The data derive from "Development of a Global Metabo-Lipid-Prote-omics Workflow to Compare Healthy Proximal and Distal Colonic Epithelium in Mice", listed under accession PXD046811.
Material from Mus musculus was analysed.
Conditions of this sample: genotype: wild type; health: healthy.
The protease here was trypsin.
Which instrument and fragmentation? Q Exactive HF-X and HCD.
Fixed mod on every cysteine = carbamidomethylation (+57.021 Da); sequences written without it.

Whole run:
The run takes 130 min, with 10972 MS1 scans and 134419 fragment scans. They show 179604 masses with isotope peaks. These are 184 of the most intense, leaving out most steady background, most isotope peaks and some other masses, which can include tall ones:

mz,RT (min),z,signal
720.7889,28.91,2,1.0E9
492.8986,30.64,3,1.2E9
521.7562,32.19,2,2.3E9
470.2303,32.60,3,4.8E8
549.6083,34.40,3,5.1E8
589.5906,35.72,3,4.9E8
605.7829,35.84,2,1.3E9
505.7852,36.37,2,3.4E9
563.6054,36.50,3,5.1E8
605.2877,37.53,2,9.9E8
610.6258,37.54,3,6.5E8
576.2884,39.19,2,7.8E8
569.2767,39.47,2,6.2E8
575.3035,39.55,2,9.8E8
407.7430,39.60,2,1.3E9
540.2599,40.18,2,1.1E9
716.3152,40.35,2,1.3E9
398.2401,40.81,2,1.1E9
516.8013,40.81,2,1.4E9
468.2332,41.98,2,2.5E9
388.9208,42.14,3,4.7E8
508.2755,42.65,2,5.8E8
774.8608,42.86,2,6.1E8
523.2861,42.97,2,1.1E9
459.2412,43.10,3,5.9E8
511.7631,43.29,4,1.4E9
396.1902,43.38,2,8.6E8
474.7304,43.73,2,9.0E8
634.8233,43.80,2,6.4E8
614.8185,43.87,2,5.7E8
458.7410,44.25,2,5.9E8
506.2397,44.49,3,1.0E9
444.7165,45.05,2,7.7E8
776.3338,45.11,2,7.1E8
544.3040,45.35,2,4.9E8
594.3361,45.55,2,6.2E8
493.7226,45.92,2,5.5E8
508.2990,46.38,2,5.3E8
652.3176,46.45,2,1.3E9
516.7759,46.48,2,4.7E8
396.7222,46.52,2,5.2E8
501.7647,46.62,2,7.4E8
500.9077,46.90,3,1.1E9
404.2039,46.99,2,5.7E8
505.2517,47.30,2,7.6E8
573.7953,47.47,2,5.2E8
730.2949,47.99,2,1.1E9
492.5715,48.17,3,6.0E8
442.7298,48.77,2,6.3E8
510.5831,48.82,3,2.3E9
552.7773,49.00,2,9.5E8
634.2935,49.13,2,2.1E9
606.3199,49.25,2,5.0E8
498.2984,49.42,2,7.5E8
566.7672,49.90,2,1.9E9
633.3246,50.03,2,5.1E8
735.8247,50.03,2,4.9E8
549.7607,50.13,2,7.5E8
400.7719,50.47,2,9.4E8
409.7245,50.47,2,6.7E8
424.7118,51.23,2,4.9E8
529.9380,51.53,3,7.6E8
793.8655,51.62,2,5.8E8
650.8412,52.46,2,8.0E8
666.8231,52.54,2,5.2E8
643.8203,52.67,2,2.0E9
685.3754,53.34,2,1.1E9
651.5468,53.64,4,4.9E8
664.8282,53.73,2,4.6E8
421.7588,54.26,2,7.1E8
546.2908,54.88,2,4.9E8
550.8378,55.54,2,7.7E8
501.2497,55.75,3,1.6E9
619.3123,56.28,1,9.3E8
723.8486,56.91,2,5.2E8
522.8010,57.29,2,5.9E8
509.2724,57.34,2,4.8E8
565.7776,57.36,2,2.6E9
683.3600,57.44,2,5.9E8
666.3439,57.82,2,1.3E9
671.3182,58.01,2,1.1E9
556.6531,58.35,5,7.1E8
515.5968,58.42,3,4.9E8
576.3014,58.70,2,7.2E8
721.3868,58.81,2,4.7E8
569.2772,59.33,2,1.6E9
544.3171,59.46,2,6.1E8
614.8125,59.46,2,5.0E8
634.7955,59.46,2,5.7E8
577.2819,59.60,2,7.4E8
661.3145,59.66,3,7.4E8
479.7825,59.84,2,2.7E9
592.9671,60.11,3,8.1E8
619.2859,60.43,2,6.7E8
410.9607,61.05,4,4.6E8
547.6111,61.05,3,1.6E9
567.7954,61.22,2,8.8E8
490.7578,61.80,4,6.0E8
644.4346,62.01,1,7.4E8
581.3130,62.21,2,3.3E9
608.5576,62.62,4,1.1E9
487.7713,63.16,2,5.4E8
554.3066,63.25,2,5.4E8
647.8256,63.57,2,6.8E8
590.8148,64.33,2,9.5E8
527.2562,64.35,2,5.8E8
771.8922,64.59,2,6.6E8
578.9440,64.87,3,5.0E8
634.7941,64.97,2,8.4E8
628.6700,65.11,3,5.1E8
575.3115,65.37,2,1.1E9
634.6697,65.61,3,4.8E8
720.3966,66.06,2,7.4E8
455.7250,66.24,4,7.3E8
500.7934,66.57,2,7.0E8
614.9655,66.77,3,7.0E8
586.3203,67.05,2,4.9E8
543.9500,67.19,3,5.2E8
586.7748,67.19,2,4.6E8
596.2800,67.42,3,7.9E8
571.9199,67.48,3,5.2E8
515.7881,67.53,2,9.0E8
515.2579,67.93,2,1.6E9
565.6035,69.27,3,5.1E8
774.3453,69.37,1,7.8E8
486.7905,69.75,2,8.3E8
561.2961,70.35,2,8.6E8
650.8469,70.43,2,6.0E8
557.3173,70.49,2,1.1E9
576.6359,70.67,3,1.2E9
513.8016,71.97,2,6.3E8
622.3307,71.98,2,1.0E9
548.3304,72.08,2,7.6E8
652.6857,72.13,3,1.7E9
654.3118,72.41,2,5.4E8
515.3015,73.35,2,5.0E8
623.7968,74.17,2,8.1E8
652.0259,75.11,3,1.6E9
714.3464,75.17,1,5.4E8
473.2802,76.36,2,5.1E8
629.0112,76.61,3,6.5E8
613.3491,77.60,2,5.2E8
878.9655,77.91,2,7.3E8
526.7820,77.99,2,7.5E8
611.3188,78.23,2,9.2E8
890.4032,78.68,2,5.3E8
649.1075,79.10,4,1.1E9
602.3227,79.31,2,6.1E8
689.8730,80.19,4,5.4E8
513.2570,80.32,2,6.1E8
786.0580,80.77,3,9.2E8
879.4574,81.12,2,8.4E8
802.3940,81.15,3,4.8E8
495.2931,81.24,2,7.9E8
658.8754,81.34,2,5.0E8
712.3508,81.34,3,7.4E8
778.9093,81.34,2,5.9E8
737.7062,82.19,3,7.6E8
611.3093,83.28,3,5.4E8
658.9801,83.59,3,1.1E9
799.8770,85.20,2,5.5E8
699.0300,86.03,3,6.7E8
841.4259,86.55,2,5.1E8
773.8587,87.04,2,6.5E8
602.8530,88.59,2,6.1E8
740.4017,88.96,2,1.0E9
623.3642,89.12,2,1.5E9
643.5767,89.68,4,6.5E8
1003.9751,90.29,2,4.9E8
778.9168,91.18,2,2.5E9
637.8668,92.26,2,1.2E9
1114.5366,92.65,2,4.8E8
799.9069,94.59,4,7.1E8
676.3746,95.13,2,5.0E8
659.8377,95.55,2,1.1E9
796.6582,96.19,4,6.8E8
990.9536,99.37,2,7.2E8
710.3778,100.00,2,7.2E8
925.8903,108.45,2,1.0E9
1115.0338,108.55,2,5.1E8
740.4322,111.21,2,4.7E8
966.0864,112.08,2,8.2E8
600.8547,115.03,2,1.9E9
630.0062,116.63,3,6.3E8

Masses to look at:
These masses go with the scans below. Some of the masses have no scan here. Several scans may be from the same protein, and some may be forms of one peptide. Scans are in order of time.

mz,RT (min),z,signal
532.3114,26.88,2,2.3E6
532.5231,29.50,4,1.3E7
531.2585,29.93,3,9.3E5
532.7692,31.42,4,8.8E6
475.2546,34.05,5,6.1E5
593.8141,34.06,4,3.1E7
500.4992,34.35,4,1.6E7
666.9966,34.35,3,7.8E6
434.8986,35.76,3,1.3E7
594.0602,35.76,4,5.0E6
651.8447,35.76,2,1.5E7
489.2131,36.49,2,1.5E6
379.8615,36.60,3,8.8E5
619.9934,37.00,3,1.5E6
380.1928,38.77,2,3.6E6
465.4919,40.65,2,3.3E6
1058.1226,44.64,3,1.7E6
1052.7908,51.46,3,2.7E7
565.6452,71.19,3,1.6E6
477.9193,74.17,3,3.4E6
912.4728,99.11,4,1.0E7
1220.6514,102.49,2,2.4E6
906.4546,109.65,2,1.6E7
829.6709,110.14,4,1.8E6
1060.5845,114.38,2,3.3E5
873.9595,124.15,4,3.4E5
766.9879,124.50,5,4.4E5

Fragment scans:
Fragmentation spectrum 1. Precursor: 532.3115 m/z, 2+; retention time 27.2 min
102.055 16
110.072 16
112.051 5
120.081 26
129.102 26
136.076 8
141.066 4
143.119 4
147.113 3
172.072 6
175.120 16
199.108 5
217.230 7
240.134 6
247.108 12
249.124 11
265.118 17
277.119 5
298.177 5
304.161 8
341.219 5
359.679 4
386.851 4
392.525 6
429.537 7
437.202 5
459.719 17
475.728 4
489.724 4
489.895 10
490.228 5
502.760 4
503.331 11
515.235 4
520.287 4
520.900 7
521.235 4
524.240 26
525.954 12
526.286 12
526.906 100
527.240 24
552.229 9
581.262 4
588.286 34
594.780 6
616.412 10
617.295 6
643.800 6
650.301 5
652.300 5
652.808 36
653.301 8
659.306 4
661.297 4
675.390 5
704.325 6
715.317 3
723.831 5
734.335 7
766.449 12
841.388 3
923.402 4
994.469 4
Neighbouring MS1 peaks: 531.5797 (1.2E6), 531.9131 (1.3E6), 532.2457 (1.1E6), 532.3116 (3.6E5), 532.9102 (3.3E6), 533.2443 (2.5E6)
Candidate: TPVPEKAPPK, probability 0.90
Peak labels:
* 147.113 = y1
* 341.219 = y3
* 766.449 = y7
* 199.108 = b2
* 298.177 = b3
* 129.102 = y1-H2O
* 102.055 = imm(E)

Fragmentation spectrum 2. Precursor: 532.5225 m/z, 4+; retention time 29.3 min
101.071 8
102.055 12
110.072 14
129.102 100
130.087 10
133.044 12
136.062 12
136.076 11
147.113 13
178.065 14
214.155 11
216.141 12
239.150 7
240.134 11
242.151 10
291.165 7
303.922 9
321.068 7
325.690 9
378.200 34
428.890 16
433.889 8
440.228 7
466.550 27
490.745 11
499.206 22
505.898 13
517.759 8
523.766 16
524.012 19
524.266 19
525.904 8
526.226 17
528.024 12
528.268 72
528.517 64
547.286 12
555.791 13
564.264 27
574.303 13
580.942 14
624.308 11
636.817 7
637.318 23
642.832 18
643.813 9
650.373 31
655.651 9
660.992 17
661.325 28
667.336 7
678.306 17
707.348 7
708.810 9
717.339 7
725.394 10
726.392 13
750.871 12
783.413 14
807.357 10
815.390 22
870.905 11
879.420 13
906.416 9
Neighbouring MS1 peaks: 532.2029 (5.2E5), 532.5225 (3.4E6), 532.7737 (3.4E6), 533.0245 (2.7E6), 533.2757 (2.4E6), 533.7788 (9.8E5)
Candidate: KQIQESEHIKVENGESGSK, probability 0.99
Peak labels:
* 147.113 = y1
* 291.165 = y3
* 378.200 = y4
* 564.264 = y6
* 678.306 = y7
* 807.357 = y8
* 906.416 = y9
* 517.759 = y10²⁺
* 574.303 = y11²⁺
* 642.832 = y12²⁺
* 428.890 = y12³⁺
* 707.348 = y13²⁺
* 750.871 = y14²⁺
* 815.390 = y15²⁺
* 879.420 = y16²⁺
* 624.308 = y17³⁺
* 490.745 = b8²⁺
* 547.286 = b9²⁺
* 725.394 = b12²⁺
* 660.992 = b18³⁺
* 129.102 = y1-H2O
* 130.087 = y1-NH3
* 870.905 = y16-NH3²⁺
* 239.150 = b2-H2O
* 240.134 = b2-NH3
* 528.024 = prec-H2O⁴⁺
* 528.268 = prec-NH3⁴⁺
* 214.155 = int. QI-CO
* 242.151 = int. QI
* 101.071 = imm(Q)
* 102.055 = imm(E)
* 110.072 = imm(H)
* 528.517 = prec-NH3⁴⁺ iso1
* 661.325 = b18³⁺ iso1

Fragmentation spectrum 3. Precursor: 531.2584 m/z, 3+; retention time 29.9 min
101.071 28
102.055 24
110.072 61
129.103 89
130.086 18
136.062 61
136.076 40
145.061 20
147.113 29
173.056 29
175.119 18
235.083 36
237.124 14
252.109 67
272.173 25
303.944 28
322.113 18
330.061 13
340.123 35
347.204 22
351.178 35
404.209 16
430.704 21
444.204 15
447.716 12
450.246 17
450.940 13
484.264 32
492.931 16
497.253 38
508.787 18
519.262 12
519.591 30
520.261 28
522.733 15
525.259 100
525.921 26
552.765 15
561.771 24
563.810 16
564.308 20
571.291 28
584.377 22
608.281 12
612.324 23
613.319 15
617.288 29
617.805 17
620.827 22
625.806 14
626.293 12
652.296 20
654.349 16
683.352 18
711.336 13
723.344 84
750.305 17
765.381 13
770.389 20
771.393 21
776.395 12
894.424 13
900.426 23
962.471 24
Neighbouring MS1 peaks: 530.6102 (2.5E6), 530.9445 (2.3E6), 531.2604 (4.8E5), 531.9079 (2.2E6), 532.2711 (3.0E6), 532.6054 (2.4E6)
Candidate: unidentified

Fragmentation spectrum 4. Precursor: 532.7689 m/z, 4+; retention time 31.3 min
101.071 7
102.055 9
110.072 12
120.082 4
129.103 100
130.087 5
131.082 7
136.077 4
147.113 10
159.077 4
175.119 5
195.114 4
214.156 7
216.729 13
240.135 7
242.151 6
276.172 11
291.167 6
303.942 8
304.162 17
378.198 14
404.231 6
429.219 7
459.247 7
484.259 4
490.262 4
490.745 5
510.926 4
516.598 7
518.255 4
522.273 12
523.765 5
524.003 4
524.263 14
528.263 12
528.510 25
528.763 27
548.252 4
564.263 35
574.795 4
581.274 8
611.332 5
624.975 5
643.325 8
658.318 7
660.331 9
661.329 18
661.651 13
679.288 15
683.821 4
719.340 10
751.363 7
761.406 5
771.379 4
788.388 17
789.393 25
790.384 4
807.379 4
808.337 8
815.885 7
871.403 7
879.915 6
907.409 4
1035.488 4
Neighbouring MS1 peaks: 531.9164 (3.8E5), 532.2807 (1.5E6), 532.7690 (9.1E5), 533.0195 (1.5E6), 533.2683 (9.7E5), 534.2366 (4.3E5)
Relative to scan 2, the neutral mass is about 0.99 Da heavier. Shared peaks include that scan's b8²⁺, y1, y3, y4 and y6. Shifted by that mass, divided by the ion's charge: scan 2's b18³⁺ to 661.329, y7 to 679.288, y8 to 808.337, y9 to 907.409, y10²⁺ to 518.255.
Candidate: KQIQESEHIKVEN(deam)GESGSK, probability 0.99
Peak labels:
* 147.113 = y1
* 291.167 = y3
* 378.198 = y4
* 564.263 = y6
* 679.288 = y7
* 808.337 = y8
* 907.409 = y9
* 1035.488 = y10
* 518.255 = y10²⁺
* 574.795 = y11²⁺
* 643.325 = y12²⁺
* 429.219 = y12³⁺
* 751.363 = y14²⁺
* 815.885 = y15²⁺
* 879.915 = y16²⁺
* 490.745 = b8²⁺
* 611.332 = b10²⁺
* 522.273 = b13³⁺
* 661.329 = b18³⁺
* 129.103 = y1-H2O
* 130.087 = y1-NH3
* 807.379 = y15-NH3²⁺
* 871.403 = y16-NH3²⁺
* 240.135 = b2-NH3
* 528.263 = prec-H2O⁴⁺
* 528.510 = prec-NH3⁴⁺
* 101.071 = imm(Q)
* 102.055 = imm(E)
* 110.072 = imm(H)
* 528.763 = prec-NH3⁴⁺ iso1

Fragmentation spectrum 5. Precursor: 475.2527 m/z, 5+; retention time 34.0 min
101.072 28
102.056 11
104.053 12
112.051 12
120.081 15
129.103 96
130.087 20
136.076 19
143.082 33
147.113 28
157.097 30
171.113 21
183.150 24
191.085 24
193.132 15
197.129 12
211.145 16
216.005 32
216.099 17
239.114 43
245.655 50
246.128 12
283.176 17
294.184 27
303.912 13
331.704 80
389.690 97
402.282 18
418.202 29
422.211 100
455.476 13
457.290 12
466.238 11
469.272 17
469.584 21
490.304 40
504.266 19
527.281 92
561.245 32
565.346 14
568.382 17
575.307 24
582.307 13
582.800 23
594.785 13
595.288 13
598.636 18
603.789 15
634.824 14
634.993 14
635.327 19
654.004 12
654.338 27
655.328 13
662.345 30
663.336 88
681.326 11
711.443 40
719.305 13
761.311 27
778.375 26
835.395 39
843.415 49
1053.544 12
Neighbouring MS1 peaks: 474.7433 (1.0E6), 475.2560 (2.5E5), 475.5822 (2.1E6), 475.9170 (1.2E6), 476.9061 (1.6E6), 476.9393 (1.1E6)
Candidate: KGQVGATGNEKRPESQGSAPVFK, probability 0.90
Peak labels:
* 147.113 = y1
* 294.184 = y2
* 197.129 = y3²⁺
* 490.304 = y4
* 245.655 = y4²⁺
* 634.993 = y18³⁺
* 654.004 = y19³⁺
* 129.103 = y1-H2O
* 130.087 = y1-NH3
* 1053.544 = b11-NH3
* 101.072 = imm(Q)
* 102.056 = imm(E)
* 120.081 = imm(F)
* 635.327 = y18³⁺ iso1
* 654.338 = y19³⁺ iso1

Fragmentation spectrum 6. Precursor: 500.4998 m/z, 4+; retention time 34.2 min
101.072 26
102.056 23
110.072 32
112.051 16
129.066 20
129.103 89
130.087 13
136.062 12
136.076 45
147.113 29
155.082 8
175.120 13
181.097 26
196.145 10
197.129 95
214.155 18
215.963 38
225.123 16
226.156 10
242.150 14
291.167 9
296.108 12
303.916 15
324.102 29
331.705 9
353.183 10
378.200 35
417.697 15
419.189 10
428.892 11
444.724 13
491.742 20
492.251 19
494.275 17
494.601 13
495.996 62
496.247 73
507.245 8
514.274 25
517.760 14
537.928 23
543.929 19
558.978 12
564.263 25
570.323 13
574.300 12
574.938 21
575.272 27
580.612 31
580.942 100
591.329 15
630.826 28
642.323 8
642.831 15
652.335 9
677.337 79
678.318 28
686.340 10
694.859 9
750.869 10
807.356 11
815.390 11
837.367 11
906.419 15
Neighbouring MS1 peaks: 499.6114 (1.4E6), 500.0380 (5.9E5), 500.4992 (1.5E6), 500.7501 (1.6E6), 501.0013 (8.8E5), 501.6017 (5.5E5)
Against scan 2, the neutral mass is about 128.09 Da lighter. Recurring here: scan 2's y8, y9, y10²⁺, y11²⁺, y12²⁺, y12³⁺, y14²⁺ and y15²⁺.
Candidate: QIQESEHIKVENGESGSK, probability 0.99
Peak labels:
* 147.113 = y1
* 291.167 = y3
* 378.200 = y4
* 507.245 = y5
* 564.263 = y6
* 807.356 = y8
* 906.419 = y9
* 517.760 = y10²⁺
* 574.300 = y11²⁺
* 642.831 = y12²⁺
* 428.892 = y12³⁺
* 750.869 = y14²⁺
* 815.390 = y15²⁺
* 543.929 = y15³⁺
* 242.150 = b2
* 129.103 = y1-H2O
* 130.087 = y1-NH3
* 225.123 = b2-NH3
* 353.183 = b3-NH3
* 417.697 = b7-H2O²⁺
* 652.335 = b11-H2O²⁺
* 101.072 = a1
* 214.155 = a2
* 495.996 = prec-H2O⁴⁺
* 496.247 = prec-NH3⁴⁺
* 102.056 = imm(E)
* 110.072 = imm(H)

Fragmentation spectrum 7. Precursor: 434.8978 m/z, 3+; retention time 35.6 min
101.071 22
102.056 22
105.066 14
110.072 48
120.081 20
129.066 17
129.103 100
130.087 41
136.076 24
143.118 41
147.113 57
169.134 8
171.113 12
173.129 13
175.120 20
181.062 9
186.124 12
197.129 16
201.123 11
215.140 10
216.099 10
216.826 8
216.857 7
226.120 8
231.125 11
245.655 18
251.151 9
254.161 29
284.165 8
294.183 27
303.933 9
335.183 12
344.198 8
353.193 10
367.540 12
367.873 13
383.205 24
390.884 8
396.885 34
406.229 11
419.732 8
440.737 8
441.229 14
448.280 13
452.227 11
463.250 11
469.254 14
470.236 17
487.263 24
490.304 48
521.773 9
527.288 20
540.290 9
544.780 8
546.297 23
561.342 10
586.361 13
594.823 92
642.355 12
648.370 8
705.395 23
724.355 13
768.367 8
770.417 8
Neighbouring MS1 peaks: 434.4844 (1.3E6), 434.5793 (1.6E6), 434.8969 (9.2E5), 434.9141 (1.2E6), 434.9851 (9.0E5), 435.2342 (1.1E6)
Against scan 5, the neutral mass is about 1069.56 Da lighter. The peaks in common include scan 5's y1, y2, y3²⁺, y4 and y4²⁺.
Candidate: RPESQGSAPVFK, probability 0.99
Peak labels:
* 147.113 = y1
* 294.183 = y2
* 197.129 = y3²⁺
* 490.304 = y4
* 245.655 = y4²⁺
* 561.342 = y5
* 648.370 = y6
* 705.395 = y7
* 254.161 = b2
* 383.205 = b3
* 470.236 = b4
* 129.103 = y1-H2O
* 130.087 = y1-NH3
* 344.198 = y7-H2O²⁺
* 452.227 = b4-H2O
* 216.099 = int. GSA
* 101.071 = imm(Q)
* 102.056 = imm(E)
* 120.081 = imm(F)

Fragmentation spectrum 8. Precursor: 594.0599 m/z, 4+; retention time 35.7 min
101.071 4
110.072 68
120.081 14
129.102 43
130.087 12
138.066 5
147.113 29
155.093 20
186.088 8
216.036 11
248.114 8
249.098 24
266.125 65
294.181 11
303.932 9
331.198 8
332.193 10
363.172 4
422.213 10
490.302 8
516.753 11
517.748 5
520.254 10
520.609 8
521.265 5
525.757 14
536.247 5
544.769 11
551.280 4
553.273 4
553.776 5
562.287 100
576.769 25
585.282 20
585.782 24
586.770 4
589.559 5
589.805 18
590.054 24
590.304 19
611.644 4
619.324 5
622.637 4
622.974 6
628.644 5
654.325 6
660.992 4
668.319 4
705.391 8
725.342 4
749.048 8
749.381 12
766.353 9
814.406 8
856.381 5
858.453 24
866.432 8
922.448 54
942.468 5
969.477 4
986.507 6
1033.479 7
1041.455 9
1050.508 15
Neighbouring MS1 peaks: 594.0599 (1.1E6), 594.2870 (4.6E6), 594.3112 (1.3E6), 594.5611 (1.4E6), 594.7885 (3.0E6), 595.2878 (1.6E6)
Relative to scan 5, this peptide measures about 0.98 Da heavier. The peaks in common include scan 5's y1, y2 and y4. Moved by the same mass, divided by the ion's charge: that scan's y19³⁺ to 654.325.
Candidate: KGQVGATGN(deam)EKRPESQGSAPVFK, probability 0.80 or KGQVGATGNEKRPESQ(deam)GSAPVFK, probability 0.05
The doubt is over which residue is modified.
Peak labels, assuming the first:
* 147.113 = y1
* 294.181 = y2
* 490.302 = y4
* 705.391 = y7
* 520.609 = y14³⁺
* 866.432 = y16²⁺
* 611.644 = y17³⁺
* 654.325 = y19³⁺
* 749.048 = y22³⁺
* 814.406 = b9
* 942.468 = b19²⁺
* 628.644 = b19³⁺
* 660.992 = b20³⁺
* 129.102 = y1-H2O
* 130.087 = y1-NH3
* 516.753 = y10-NH3²⁺
* 589.559 = prec-H2O⁴⁺
* 589.805 = prec-NH3⁴⁺
* 101.071 = imm(Q)
* 120.081 = imm(F)
* 590.054 = prec-NH3⁴⁺ iso1
* 590.304 = prec-NH3⁴⁺ iso2
* 749.381 = y22³⁺ iso1

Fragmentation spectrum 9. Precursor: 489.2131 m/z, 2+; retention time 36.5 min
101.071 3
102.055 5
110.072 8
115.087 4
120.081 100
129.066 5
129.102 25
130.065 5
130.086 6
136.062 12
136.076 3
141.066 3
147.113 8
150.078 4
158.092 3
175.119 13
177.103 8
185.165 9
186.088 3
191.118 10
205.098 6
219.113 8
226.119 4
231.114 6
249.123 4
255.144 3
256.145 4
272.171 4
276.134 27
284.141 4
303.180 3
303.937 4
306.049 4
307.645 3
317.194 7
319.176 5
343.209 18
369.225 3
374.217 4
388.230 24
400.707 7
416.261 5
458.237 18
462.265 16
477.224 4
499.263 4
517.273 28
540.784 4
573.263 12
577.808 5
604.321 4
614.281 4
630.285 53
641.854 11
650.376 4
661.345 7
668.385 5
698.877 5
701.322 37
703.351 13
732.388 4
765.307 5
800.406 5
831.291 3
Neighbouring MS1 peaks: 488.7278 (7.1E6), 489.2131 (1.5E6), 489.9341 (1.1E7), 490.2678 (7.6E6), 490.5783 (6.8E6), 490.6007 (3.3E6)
Candidate: unassigned
Part of the spectrum fits: ANKRPTPWEAAAR (3+), giving y1 175.119, b2 186.088, y3 317.194, y4 388.230, y5 517.273, b6 668.385, y6 703.351, y7 800.406

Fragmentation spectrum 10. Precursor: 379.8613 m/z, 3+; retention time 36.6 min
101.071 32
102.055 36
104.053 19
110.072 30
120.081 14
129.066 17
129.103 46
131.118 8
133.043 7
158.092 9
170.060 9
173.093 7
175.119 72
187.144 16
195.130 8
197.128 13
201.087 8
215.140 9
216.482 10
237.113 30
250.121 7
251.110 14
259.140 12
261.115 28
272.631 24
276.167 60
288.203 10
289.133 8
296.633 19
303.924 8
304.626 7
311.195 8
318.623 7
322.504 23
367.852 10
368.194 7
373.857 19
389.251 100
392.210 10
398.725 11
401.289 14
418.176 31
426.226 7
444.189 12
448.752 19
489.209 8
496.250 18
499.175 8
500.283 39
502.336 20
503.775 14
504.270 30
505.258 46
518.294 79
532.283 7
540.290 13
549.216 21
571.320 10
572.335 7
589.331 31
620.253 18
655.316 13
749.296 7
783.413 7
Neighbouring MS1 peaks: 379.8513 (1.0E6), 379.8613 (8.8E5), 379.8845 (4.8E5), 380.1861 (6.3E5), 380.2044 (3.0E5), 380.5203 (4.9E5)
Candidate: GAGTD(-h2o)DHTLIR, probability 0.35 or GAGTDD(-h2o)HTLIR, probability 0.35 or GAGT(-h2o)DDHTLIR, probability 0.05
The doubt is over which residue is modified.
Peak labels, assuming the first:
* 175.119 = y1
* 288.203 = y2
* 401.289 = y3
* 502.336 = y4
* 426.226 = y7²⁺
* 505.258 = y9²⁺
* 129.066 = b2
* 499.175 = b6
* 318.623 = b7²⁺
* 311.195 = y5-H2O²⁺
* 496.250 = y9-H2O²⁺
* 101.071 = a2
* 158.092 = a3
* 373.857 = prec-H2O³⁺
* 110.072 = imm(H)

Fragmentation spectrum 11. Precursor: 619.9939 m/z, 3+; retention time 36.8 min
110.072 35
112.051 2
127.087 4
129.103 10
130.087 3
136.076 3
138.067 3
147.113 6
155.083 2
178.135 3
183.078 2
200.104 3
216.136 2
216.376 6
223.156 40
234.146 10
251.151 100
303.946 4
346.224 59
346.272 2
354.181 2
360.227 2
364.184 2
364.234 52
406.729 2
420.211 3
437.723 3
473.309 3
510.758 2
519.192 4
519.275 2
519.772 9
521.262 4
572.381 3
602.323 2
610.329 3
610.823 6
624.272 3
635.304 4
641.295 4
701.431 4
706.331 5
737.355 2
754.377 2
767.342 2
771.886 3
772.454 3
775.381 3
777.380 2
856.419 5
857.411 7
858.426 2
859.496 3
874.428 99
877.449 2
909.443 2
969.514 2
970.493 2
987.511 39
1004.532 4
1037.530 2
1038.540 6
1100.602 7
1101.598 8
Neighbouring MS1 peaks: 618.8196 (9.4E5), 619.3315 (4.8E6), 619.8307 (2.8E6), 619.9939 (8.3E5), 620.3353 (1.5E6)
Candidate: KKSPSENGGNSAEVLNVK, probability 0.90
Peak labels:
* 147.113 = y1
* 360.227 = y3
* 473.309 = y4
* 572.381 = y5
* 701.431 = y6
* 772.454 = y7
* 859.496 = y8
* 129.103 = b2²⁺
* 856.419 = b17²⁺
* 130.087 = y1-NH3
* 754.377 = b7-NH3
Further peaks fit a co-eluting peptide: HLIPAANTGESK (2+), giving y2 234.146, b2 251.151, b3 364.234, y4 420.211, y6 635.304, y8 777.380, y9 874.428, y10 987.511, y11 1100.602

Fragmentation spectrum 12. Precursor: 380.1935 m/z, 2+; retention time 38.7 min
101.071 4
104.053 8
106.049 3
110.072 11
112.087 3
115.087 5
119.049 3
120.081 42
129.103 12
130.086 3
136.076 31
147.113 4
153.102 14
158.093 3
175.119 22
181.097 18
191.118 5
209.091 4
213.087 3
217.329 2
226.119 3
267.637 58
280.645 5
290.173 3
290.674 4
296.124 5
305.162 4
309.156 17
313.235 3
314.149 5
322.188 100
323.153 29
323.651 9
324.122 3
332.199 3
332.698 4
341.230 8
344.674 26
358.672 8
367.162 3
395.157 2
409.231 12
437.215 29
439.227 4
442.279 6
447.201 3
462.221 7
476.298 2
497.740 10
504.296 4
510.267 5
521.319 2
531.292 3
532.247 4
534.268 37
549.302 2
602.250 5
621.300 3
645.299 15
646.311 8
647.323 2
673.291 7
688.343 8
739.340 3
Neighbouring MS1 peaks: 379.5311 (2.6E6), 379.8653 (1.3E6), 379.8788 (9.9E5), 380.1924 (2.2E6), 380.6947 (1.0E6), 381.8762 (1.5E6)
Candidate: AAT(-h2o)PDFR, probability 0.90
Peak labels:
* 175.119 = y1
* 322.188 = y2
* 437.215 = y3
* 534.268 = y4
* 267.637 = y4²⁺
* 309.156 = y5²⁺
* 688.343 = y6
* 344.674 = y6²⁺
* 226.119 = b3
* 158.093 = y1-NH3
* 305.162 = b4-H2O
* 115.087 = a2
* 153.102 = int. T(-h2o)P-CO
* 181.097 = int. T(-h2o)P
* 213.087 = int. PD
* 296.124 = int. T(-h2o)PD
* 367.162 = int. AT(-h2o)PD
* 112.087 = imm(R-NH3)
* 120.081 = imm(F)

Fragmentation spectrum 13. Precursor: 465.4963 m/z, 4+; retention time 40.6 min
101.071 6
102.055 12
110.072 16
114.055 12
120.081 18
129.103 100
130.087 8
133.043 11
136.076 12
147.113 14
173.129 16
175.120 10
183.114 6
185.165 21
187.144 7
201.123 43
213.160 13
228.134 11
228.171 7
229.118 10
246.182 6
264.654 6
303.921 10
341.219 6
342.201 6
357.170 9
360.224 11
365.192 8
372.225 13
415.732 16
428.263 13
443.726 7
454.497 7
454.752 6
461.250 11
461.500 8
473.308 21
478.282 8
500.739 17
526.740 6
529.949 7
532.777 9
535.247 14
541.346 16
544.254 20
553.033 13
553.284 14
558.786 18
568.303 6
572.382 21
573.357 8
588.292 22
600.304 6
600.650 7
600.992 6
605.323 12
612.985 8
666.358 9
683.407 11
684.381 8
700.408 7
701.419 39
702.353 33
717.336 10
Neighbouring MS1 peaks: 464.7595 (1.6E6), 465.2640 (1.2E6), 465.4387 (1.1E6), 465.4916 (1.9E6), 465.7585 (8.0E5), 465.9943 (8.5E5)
Against scan 11, the neutral mass is about 1.00 Da heavier. The peaks in common include scan 11's b2²⁺, y1, y3, y4, y5 and y6.
Candidate: KKSPSEN(deam)GGNSAEVLNVK, probability 0.85 or KKSPSENGGN(deam)SAEVLNVK, probability 0.10
The doubt is over which residue is modified.
Peak labels, assuming the first:
* 147.113 = y1
* 246.182 = y2
* 360.224 = y3
* 473.308 = y4
* 572.382 = y5
* 701.419 = y6
* 129.103 = b2²⁺
* 500.739 = b10²⁺
* 544.254 = b11²⁺
* 130.087 = y1-NH3
* 228.171 = y2-H2O
* 683.407 = y6-H2O
* 535.247 = b11-H2O²⁺
* 342.201 = int. EVL
* 102.055 = imm(E)

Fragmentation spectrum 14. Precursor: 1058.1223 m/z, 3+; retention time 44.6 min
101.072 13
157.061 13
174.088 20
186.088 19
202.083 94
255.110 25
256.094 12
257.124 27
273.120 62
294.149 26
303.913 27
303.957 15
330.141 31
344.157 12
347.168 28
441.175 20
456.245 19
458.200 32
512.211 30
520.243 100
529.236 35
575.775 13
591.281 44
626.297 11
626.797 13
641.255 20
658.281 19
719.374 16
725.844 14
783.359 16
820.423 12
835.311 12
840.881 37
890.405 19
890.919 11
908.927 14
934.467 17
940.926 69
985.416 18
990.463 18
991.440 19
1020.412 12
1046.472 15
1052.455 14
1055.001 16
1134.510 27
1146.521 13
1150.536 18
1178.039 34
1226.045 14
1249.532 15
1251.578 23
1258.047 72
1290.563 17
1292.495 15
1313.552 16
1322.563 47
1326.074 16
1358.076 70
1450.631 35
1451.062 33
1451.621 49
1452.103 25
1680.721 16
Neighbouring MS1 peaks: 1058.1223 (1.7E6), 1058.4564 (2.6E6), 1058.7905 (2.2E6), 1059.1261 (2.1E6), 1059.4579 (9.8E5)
Candidate: NSAGQAECSCQVTVDDAQTSENTKAPEM(ox)K, probability 0.99
Peak labels:
* 294.149 = y2
* 520.243 = y4
* 591.281 = y5
* 719.374 = y6
* 820.423 = y7
* 934.467 = y8
* 1150.536 = y10
* 575.775 = y10²⁺
* 1251.578 = y11
* 626.297 = y11²⁺
* 725.844 = y13²⁺
* 783.359 = y14²⁺
* 1680.721 = y15
* 840.881 = y15²⁺
* 890.405 = y16²⁺
* 940.926 = y17²⁺
* 990.463 = y18²⁺
* 1134.510 = y20²⁺
* 1178.039 = y21²⁺
* 1258.047 = y22²⁺
* 1322.563 = y23²⁺
* 1358.076 = y24²⁺
* 1450.631 = y26²⁺
* 202.083 = b2
* 273.120 = b3
* 330.141 = b4
* 458.200 = b5
* 529.236 = b6
* 658.281 = b7
* 1292.495 = b12
* 456.245 = y4-CH4SO
* 1046.472 = y9-NH3
* 908.927 = y17-CH4SO²⁺
* 1226.045 = y22-CH4SO²⁺
* 1249.532 = y22-NH3²⁺
* 1290.563 = y23-CH4SO²⁺
* 1313.552 = y23-H2O²⁺
* 1326.074 = y24-CH4SO²⁺
* 255.110 = b3-H2O
* 256.094 = b3-NH3
* 441.175 = b5-NH3
* 512.211 = b6-NH3
* 641.255 = b7-NH3
* 174.088 = a2
* 1052.455 = prec-NH3³⁺
* 186.088 = int. GQ
* 257.124 = int. AGQ
* 344.157 = int. SAGQ
* 101.072 = imm(Q)
* 626.797 = y11²⁺ iso1

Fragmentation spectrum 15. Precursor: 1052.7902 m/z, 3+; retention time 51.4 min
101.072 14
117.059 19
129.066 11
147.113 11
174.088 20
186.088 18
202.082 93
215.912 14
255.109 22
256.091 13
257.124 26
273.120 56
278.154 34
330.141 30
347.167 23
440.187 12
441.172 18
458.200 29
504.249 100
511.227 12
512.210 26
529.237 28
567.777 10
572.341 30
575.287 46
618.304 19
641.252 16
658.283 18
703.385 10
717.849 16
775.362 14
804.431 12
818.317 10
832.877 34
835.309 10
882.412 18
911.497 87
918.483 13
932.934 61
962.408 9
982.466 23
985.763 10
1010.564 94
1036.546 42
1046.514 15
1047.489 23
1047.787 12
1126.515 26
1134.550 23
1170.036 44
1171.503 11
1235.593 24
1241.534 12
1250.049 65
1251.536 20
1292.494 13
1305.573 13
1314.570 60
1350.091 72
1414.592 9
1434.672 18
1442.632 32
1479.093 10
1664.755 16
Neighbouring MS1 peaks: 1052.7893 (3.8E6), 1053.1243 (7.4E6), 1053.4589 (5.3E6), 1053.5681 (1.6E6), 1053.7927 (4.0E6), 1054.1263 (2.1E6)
Relative to scan 14, this peptide measures about 16.00 Da lighter. The peaks in common include that scan's b2, b3, b4, b5, b6, b7 and b12. Moved by the same mass: scan 14's y2 to 278.154, y4 to 504.249, y5 to 575.287, y6 to 703.385, y7 to 804.431.
Candidate: NSAGQAECSCQVTVDDAQTSENTKAPEMK, probability 0.99
Peak labels:
* 147.113 = y1
* 278.154 = y2
* 504.249 = y4
* 575.287 = y5
* 703.385 = y6
* 804.431 = y7
* 918.483 = y8
* 1134.550 = y10
* 567.777 = y10²⁺
* 1235.593 = y11
* 618.304 = y11²⁺
* 717.849 = y13²⁺
* 775.362 = y14²⁺
* 1664.755 = y15
* 832.877 = y15²⁺
* 882.412 = y16²⁺
* 932.934 = y17²⁺
* 982.466 = y18²⁺
* 1126.515 = y20²⁺
* 1170.036 = y21²⁺
* 1250.049 = y22²⁺
* 1314.570 = y23²⁺
* 1350.091 = y24²⁺
* 1442.632 = y26²⁺
* 985.763 = y27³⁺
* 202.082 = b2
* 273.120 = b3
* 330.141 = b4
* 458.200 = b5
* 529.237 = b6
* 658.283 = b7
* 818.317 = b8
* 1292.494 = b12
* 1241.534 = y22-NH3²⁺
* 1305.573 = y23-H2O²⁺
* 255.109 = b3-H2O
* 256.091 = b3-NH3
* 440.187 = b5-H2O
* 441.172 = b5-NH3
* 511.227 = b6-H2O
* 512.210 = b6-NH3
* 641.252 = b7-NH3
* 174.088 = a2
* 129.066 = int. AG
* 186.088 = int. GQ
* 257.124 = int. AGQ
* 101.072 = imm(Q)

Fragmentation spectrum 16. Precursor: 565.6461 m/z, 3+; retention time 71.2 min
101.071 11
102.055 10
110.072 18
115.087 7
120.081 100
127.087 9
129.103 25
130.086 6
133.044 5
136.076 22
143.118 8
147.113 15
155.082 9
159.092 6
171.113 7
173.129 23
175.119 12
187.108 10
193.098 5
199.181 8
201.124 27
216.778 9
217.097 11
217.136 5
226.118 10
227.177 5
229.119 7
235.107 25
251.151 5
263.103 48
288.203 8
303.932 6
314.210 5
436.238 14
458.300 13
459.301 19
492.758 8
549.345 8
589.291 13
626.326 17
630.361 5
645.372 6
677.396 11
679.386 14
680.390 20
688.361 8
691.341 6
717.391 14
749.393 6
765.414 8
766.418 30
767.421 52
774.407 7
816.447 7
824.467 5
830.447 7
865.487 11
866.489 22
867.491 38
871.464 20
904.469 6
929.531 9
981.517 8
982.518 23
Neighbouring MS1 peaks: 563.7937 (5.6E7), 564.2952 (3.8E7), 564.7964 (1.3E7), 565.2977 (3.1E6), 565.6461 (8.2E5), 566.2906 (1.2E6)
Candidate: PPQIIQFPEDQKVR, probability 0.75
Peak labels:
* 175.119 = y1
* 645.372 = y5
* 774.407 = y6
* 871.464 = y7
* 436.238 = y7²⁺
* 549.345 = b5
* 677.396 = b6
* 824.467 = b7
* 101.071 = imm(Q)
* 102.055 = imm(E)
* 120.081 = imm(F)

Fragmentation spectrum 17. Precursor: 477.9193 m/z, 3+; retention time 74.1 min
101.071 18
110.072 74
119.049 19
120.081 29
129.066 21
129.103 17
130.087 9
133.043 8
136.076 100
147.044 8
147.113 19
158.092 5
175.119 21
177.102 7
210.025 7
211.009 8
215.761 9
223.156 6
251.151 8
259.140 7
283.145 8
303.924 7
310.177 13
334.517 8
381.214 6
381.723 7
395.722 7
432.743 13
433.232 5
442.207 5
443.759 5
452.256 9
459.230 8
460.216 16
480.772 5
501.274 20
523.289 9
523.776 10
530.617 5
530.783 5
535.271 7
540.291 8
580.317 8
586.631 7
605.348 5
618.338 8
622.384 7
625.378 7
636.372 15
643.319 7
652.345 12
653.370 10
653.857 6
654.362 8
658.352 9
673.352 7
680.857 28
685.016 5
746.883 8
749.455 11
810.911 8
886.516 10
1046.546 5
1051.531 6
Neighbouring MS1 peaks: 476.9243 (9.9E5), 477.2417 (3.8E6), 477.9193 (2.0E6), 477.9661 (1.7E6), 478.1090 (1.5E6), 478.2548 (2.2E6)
Candidate: AGGSLCHILAAAYK, probability 0.99
Peak labels:
* 147.113 = y1
* 310.177 = y2
* 381.214 = y3
* 452.256 = y4
* 523.289 = y5
* 636.372 = y6
* 749.455 = y7
* 886.516 = y8
* 443.759 = y8²⁺
* 1046.546 = y9
* 523.776 = y9²⁺
* 580.317 = y10²⁺
* 652.345 = y12²⁺
* 680.857 = y13²⁺
* 129.066 = b2
* 1051.531 = b11
* 643.319 = b13²⁺
* 129.103 = y1-H2O
* 130.087 = y1-NH3
* 101.071 = a2
* 158.092 = a3
* 223.156 = int. HI-CO
* 251.151 = int. HI
* 110.072 = imm(H)
* 133.043 = imm(C(cam))
* 136.076 = imm(Y)

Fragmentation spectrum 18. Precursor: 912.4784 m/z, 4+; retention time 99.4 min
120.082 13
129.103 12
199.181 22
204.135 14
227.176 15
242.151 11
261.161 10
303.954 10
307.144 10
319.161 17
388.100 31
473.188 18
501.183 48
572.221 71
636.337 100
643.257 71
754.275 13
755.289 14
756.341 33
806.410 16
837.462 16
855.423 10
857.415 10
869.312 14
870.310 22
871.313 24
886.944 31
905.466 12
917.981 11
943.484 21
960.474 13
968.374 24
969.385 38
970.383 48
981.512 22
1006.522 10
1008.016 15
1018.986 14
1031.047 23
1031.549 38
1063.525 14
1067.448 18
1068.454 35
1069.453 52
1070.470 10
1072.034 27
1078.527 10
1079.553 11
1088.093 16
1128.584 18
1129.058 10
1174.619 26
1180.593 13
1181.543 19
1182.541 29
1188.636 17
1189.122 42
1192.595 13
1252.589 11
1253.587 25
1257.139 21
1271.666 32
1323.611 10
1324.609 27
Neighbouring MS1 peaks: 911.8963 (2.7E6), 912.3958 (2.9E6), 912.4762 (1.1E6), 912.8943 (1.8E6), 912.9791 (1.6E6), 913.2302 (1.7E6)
Candidate: LQDVHVAEGEKLLLQCQVISDPPATVTWSLN(deam)GK, probability 0.90
Peak labels:
* 204.135 = y2
* 319.161 = y3
* 806.410 = y7
* 905.466 = y8
* 1006.522 = y9
* 1174.619 = y11
* 1271.666 = y12
* 636.337 = y12²⁺
* 242.151 = b2
* 1078.527 = b10
* 837.462 = b15²⁺
* 981.512 = b17²⁺
* 1031.047 = b18²⁺
* 1188.636 = b21²⁺
* 129.103 = y1-H2O
* 1031.549 = b18²⁺ iso1

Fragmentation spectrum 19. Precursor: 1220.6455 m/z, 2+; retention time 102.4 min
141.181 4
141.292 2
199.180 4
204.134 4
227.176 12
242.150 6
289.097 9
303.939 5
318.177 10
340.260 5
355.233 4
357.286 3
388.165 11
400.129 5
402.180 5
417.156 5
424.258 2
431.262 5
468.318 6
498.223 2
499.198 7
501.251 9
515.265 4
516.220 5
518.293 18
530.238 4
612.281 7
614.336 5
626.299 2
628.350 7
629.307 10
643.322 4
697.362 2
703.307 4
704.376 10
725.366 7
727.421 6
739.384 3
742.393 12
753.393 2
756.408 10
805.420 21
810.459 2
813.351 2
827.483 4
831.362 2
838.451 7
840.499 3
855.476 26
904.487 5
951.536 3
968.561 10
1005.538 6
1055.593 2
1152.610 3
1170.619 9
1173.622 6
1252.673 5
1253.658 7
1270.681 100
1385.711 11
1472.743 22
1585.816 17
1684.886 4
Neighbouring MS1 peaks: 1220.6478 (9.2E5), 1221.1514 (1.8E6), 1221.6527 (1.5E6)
Candidate: LLLQCQVISDPPATVTWSLNGK, probability 0.99
Peak labels:
* 204.134 = y2
* 318.177 = y3
* 431.262 = y4
* 518.293 = y5
* 704.376 = y6
* 805.420 = y7
* 904.487 = y8
* 1005.538 = y9
* 1173.622 = y11
* 1270.681 = y12
* 1385.711 = y13
* 1472.743 = y14
* 1585.816 = y15
* 1684.886 = y16
* 227.176 = b2
* 340.260 = b3
* 468.318 = b4
* 628.350 = b5
* 756.408 = b6
* 855.476 = b7
* 968.561 = b8
* 1055.593 = b9
* 1170.619 = b10
* 1252.673 = y12-H2O
* 1253.658 = y12-NH3
* 739.384 = b6-NH3
* 838.451 = b7-NH3
* 951.536 = b8-NH3
* 1152.610 = b10-H2O
* 199.180 = a2
* 827.483 = a7
* 242.150 = int. LQ
* 289.097 = int. QC
* 355.233 = int. LLQ
* 388.165 = int. CQV
* 402.180 = int. LQC
* 417.156 = int. QCQ
* 501.251 = int. CQVI
* 515.265 = int. LLQC
* 516.220 = int. QCQV
* 530.238 = int. LQCQ

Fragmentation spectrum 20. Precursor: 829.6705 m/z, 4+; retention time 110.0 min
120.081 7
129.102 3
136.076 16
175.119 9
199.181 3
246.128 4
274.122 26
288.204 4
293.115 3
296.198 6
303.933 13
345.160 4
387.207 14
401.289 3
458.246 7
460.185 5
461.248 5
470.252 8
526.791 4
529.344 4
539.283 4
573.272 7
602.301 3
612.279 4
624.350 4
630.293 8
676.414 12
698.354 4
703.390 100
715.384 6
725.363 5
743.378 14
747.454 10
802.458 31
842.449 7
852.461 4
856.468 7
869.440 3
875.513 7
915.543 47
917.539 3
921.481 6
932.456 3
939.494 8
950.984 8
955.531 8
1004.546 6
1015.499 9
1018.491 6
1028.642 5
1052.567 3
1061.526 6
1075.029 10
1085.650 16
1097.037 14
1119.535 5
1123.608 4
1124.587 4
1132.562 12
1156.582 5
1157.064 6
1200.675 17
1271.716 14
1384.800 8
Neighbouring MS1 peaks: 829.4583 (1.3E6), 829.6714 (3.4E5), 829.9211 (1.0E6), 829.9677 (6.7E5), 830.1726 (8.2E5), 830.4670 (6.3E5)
Candidate: ALRDPALDSLAYEYERDGLYEQAFQLLR, probability 0.99
Peak labels:
* 175.119 = y1
* 288.204 = y2
* 401.289 = y3
* 529.344 = y4
* 676.414 = y5
* 747.454 = y6
* 875.513 = y7
* 1004.546 = y8
* 869.440 = y14²⁺
* 950.984 = y15²⁺
* 1015.499 = y16²⁺
* 1097.037 = y17²⁺
* 1132.562 = y18²⁺
* 624.350 = b6
* 852.461 = b8
* 939.494 = b9
* 470.252 = b9²⁺
* 1052.567 = b10
* 526.791 = b10²⁺
* 1123.608 = b11
* 932.456 = b16²⁺
* 1018.491 = b18²⁺
* 1075.029 = b19²⁺
* 1156.582 = b20²⁺
* 921.481 = b9-H2O
* 461.248 = b9-H2O²⁺
* 120.081 = imm(F)
* 136.076 = imm(Y)
Further peaks fit a co-eluting peptide: LCLADGILVPGGFGIR (2+), giving b2 274.122, b3 387.207, b4 458.246, b5 573.272, b6 630.293, y7 703.390, b7 743.378, y8 802.458, y9 915.543, b9 955.531, y11 1085.650, y12 1200.675, y13 1271.716, y14 1384.800

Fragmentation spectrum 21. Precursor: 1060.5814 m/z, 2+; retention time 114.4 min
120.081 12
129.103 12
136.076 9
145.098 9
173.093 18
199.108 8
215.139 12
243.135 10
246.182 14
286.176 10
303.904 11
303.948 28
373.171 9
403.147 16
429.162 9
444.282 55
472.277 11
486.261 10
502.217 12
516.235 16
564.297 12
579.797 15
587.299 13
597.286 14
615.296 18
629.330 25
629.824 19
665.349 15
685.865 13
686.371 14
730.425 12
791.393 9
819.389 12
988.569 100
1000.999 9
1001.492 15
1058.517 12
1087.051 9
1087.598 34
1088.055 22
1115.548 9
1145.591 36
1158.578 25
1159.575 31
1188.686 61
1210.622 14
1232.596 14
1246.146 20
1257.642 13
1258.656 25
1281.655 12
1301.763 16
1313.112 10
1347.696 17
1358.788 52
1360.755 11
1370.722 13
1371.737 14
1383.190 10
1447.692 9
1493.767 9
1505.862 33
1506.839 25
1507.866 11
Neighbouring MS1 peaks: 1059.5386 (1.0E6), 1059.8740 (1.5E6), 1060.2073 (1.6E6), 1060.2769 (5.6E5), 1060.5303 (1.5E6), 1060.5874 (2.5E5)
Candidate: LTGEDVFGITVPLITSTTGAK, probability 0.90
Peak labels:
* 564.297 = y6
* 665.349 = y7
* 988.569 = y10
* 1188.686 = y12
* 1301.763 = y13
* 1358.788 = y14
* 1505.862 = y15
* 215.139 = b2
* 516.235 = b5
* 615.296 = b6
* 819.389 = b8
* 129.103 = y1-H2O
* 597.286 = b6-H2O
* 791.393 = a8
* 403.147 = int. TGED
* 120.081 = imm(F)

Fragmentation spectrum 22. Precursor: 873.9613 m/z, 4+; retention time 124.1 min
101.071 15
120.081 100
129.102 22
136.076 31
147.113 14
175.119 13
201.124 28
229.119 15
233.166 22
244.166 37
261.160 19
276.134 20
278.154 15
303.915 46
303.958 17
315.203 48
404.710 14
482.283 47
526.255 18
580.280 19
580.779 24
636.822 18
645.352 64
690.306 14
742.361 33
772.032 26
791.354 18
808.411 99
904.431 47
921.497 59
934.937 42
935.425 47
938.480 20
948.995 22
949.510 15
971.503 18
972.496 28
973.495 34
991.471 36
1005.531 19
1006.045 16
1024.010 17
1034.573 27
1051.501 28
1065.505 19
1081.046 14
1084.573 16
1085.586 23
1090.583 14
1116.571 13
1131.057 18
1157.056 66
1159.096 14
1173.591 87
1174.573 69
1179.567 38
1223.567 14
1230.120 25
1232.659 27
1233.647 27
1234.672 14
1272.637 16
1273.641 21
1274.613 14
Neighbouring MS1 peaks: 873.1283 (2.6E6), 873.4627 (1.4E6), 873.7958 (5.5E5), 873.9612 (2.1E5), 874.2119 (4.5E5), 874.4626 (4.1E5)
Candidate: DLNSYLEDKVYLAGHNITLADILLYYGLHR, probability 0.90
Peak labels:
* 175.119 = y1
* 482.283 = y4
* 645.352 = y5
* 808.411 = y6
* 404.710 = y6²⁺
* 921.497 = y7
* 1034.573 = y8
* 229.119 = b2
* 973.495 = b17²⁺
* 1024.010 = b18²⁺
* 1173.591 = b21²⁺
* 1230.120 = b22²⁺
* 580.280 = b10-H2O²⁺
* 580.779 = b10-NH3²⁺
* 201.124 = a2
* 136.076 = imm(Y)
Further peaks fit a co-eluting peptide: FRCPETLFQPSFIGMESAGIHETTYNSIMK (4+), giving y1 147.113, y2 278.154, b5 690.306, b6 791.354, b7 904.431, b8 1051.501, b9 1179.567, y10 1223.567

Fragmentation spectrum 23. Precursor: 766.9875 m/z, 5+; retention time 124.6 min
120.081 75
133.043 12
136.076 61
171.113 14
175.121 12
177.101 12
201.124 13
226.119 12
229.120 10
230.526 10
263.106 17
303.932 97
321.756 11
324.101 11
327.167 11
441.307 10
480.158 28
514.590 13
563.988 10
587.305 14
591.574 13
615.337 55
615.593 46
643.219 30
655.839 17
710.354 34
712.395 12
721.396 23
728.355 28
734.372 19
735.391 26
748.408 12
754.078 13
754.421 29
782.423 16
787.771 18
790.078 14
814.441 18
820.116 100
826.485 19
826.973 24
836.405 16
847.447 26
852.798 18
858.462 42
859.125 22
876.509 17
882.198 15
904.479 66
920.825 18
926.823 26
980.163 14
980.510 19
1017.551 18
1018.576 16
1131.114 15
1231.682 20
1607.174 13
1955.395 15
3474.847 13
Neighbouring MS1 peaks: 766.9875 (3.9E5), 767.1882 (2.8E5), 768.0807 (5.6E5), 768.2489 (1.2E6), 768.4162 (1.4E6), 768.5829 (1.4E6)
Candidate: AGSSPQTVYCGFDPTGDSLHVGHLLTLLGLFHFQR with an M+3 precursor, probability 0.90
Peak labels:
* 175.121 = y1
* 587.305 = y4
* 734.372 = y5
* 847.447 = y6
* 904.479 = y7
* 1017.551 = y8
* 1231.682 = y10
* 826.485 = y14²⁺
* 754.078 = y20³⁺
* 787.771 = y21³⁺
* 820.116 = y22³⁺
* 858.462 = y23³⁺
* 728.355 = b8
* 710.354 = b8-H2O
* 327.167 = int. PQT
* 441.307 = int. LLTL
* 480.158 = int. CGFD
* 120.081 = imm(F)
* 133.043 = imm(C(cam))
* 136.076 = imm(Y)

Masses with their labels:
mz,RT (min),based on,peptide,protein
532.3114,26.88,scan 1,TPVPEKAPPK,Mylk
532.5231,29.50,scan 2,KQIQESEHIKVENGESGSK,Mylk
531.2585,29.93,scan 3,unlabelled,-
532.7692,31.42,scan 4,KQIQESEHIKVEN(deam)GESGSK,Mylk
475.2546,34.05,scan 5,KGQVGATGNEKRPESQGSAPVFK,Mylk
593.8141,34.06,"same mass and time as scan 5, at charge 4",KGQVGATGNEKRPESQGSAPVFK,Mylk
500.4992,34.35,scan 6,QIQESEHIKVENGESGSK,Mylk
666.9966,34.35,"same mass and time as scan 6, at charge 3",QIQESEHIKVENGESGSK,Mylk
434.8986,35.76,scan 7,RPESQGSAPVFK,Mylk
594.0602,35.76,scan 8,KGQVGATGN(deam)EKRPESQGSAPVFK (site uncertain),Mylk
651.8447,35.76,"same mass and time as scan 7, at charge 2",RPESQGSAPVFK,Mylk
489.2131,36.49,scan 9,unlabelled,-
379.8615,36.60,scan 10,GAGTD(-h2o)DHTLIR (only a guess),"Anxa5, if the peptide is right"
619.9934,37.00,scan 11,KKSPSENGGNSAEVLNVK,Mylk
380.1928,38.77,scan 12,AAT(-h2o)PDFR,Mylk
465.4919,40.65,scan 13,KKSPSEN(deam)GGNSAEVLNVK (site uncertain),Mylk
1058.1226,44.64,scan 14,NSAGQAECSCQVTVDDAQTSENTKAPEM(ox)K,Mylk
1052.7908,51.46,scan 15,NSAGQAECSCQVTVDDAQTSENTKAPEMK,Mylk
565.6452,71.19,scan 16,PPQIIQFPEDQKVR (uncertain),"Mylk, if the peptide is right"
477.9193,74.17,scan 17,AGGSLCHILAAAYK,Smarcc2
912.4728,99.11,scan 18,LQDVHVAEGEKLLLQCQVISDPPATVTWSLN(deam)GK,Mylk
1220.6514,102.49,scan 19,LLLQCQVISDPPATVTWSLNGK,Mylk
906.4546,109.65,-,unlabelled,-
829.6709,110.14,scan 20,ALRDPALDSLAYEYERDGLYEQAFQLLR,Tradd
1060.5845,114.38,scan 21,LTGEDVFGITVPLITSTTGAK,Yars2
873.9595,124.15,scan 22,DLNSYLEDKVYLAGHNITLADILLYYGLHR,Eef1e1
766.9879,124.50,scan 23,AGSSPQTVYCGFDPTGDSLHVGHLLTLLGLFHFQR with an M+3 precursor,Yars2

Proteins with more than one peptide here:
- Scans 1, 2, 4, 5, 6, 7, 8, 11, 12, 13, 14, 15, 18 and 19: 10 peptides of Myosin light chain kinase, smooth muscle (Mylk, Q6PDN3). These scans cover residues 953-969, 976-993, 1101-1123, 1126-1158, 1196-1224 and 1298-1316 of its 1941 residues. Scan 16 may belong here too.
- Scans 21 and 23: 2 peptides of Tyrosine--tRNA ligase, mitochondrial (Yars2, Q8BYL4). These scans cover residues 64-98 and 256-276 of its 472 residues.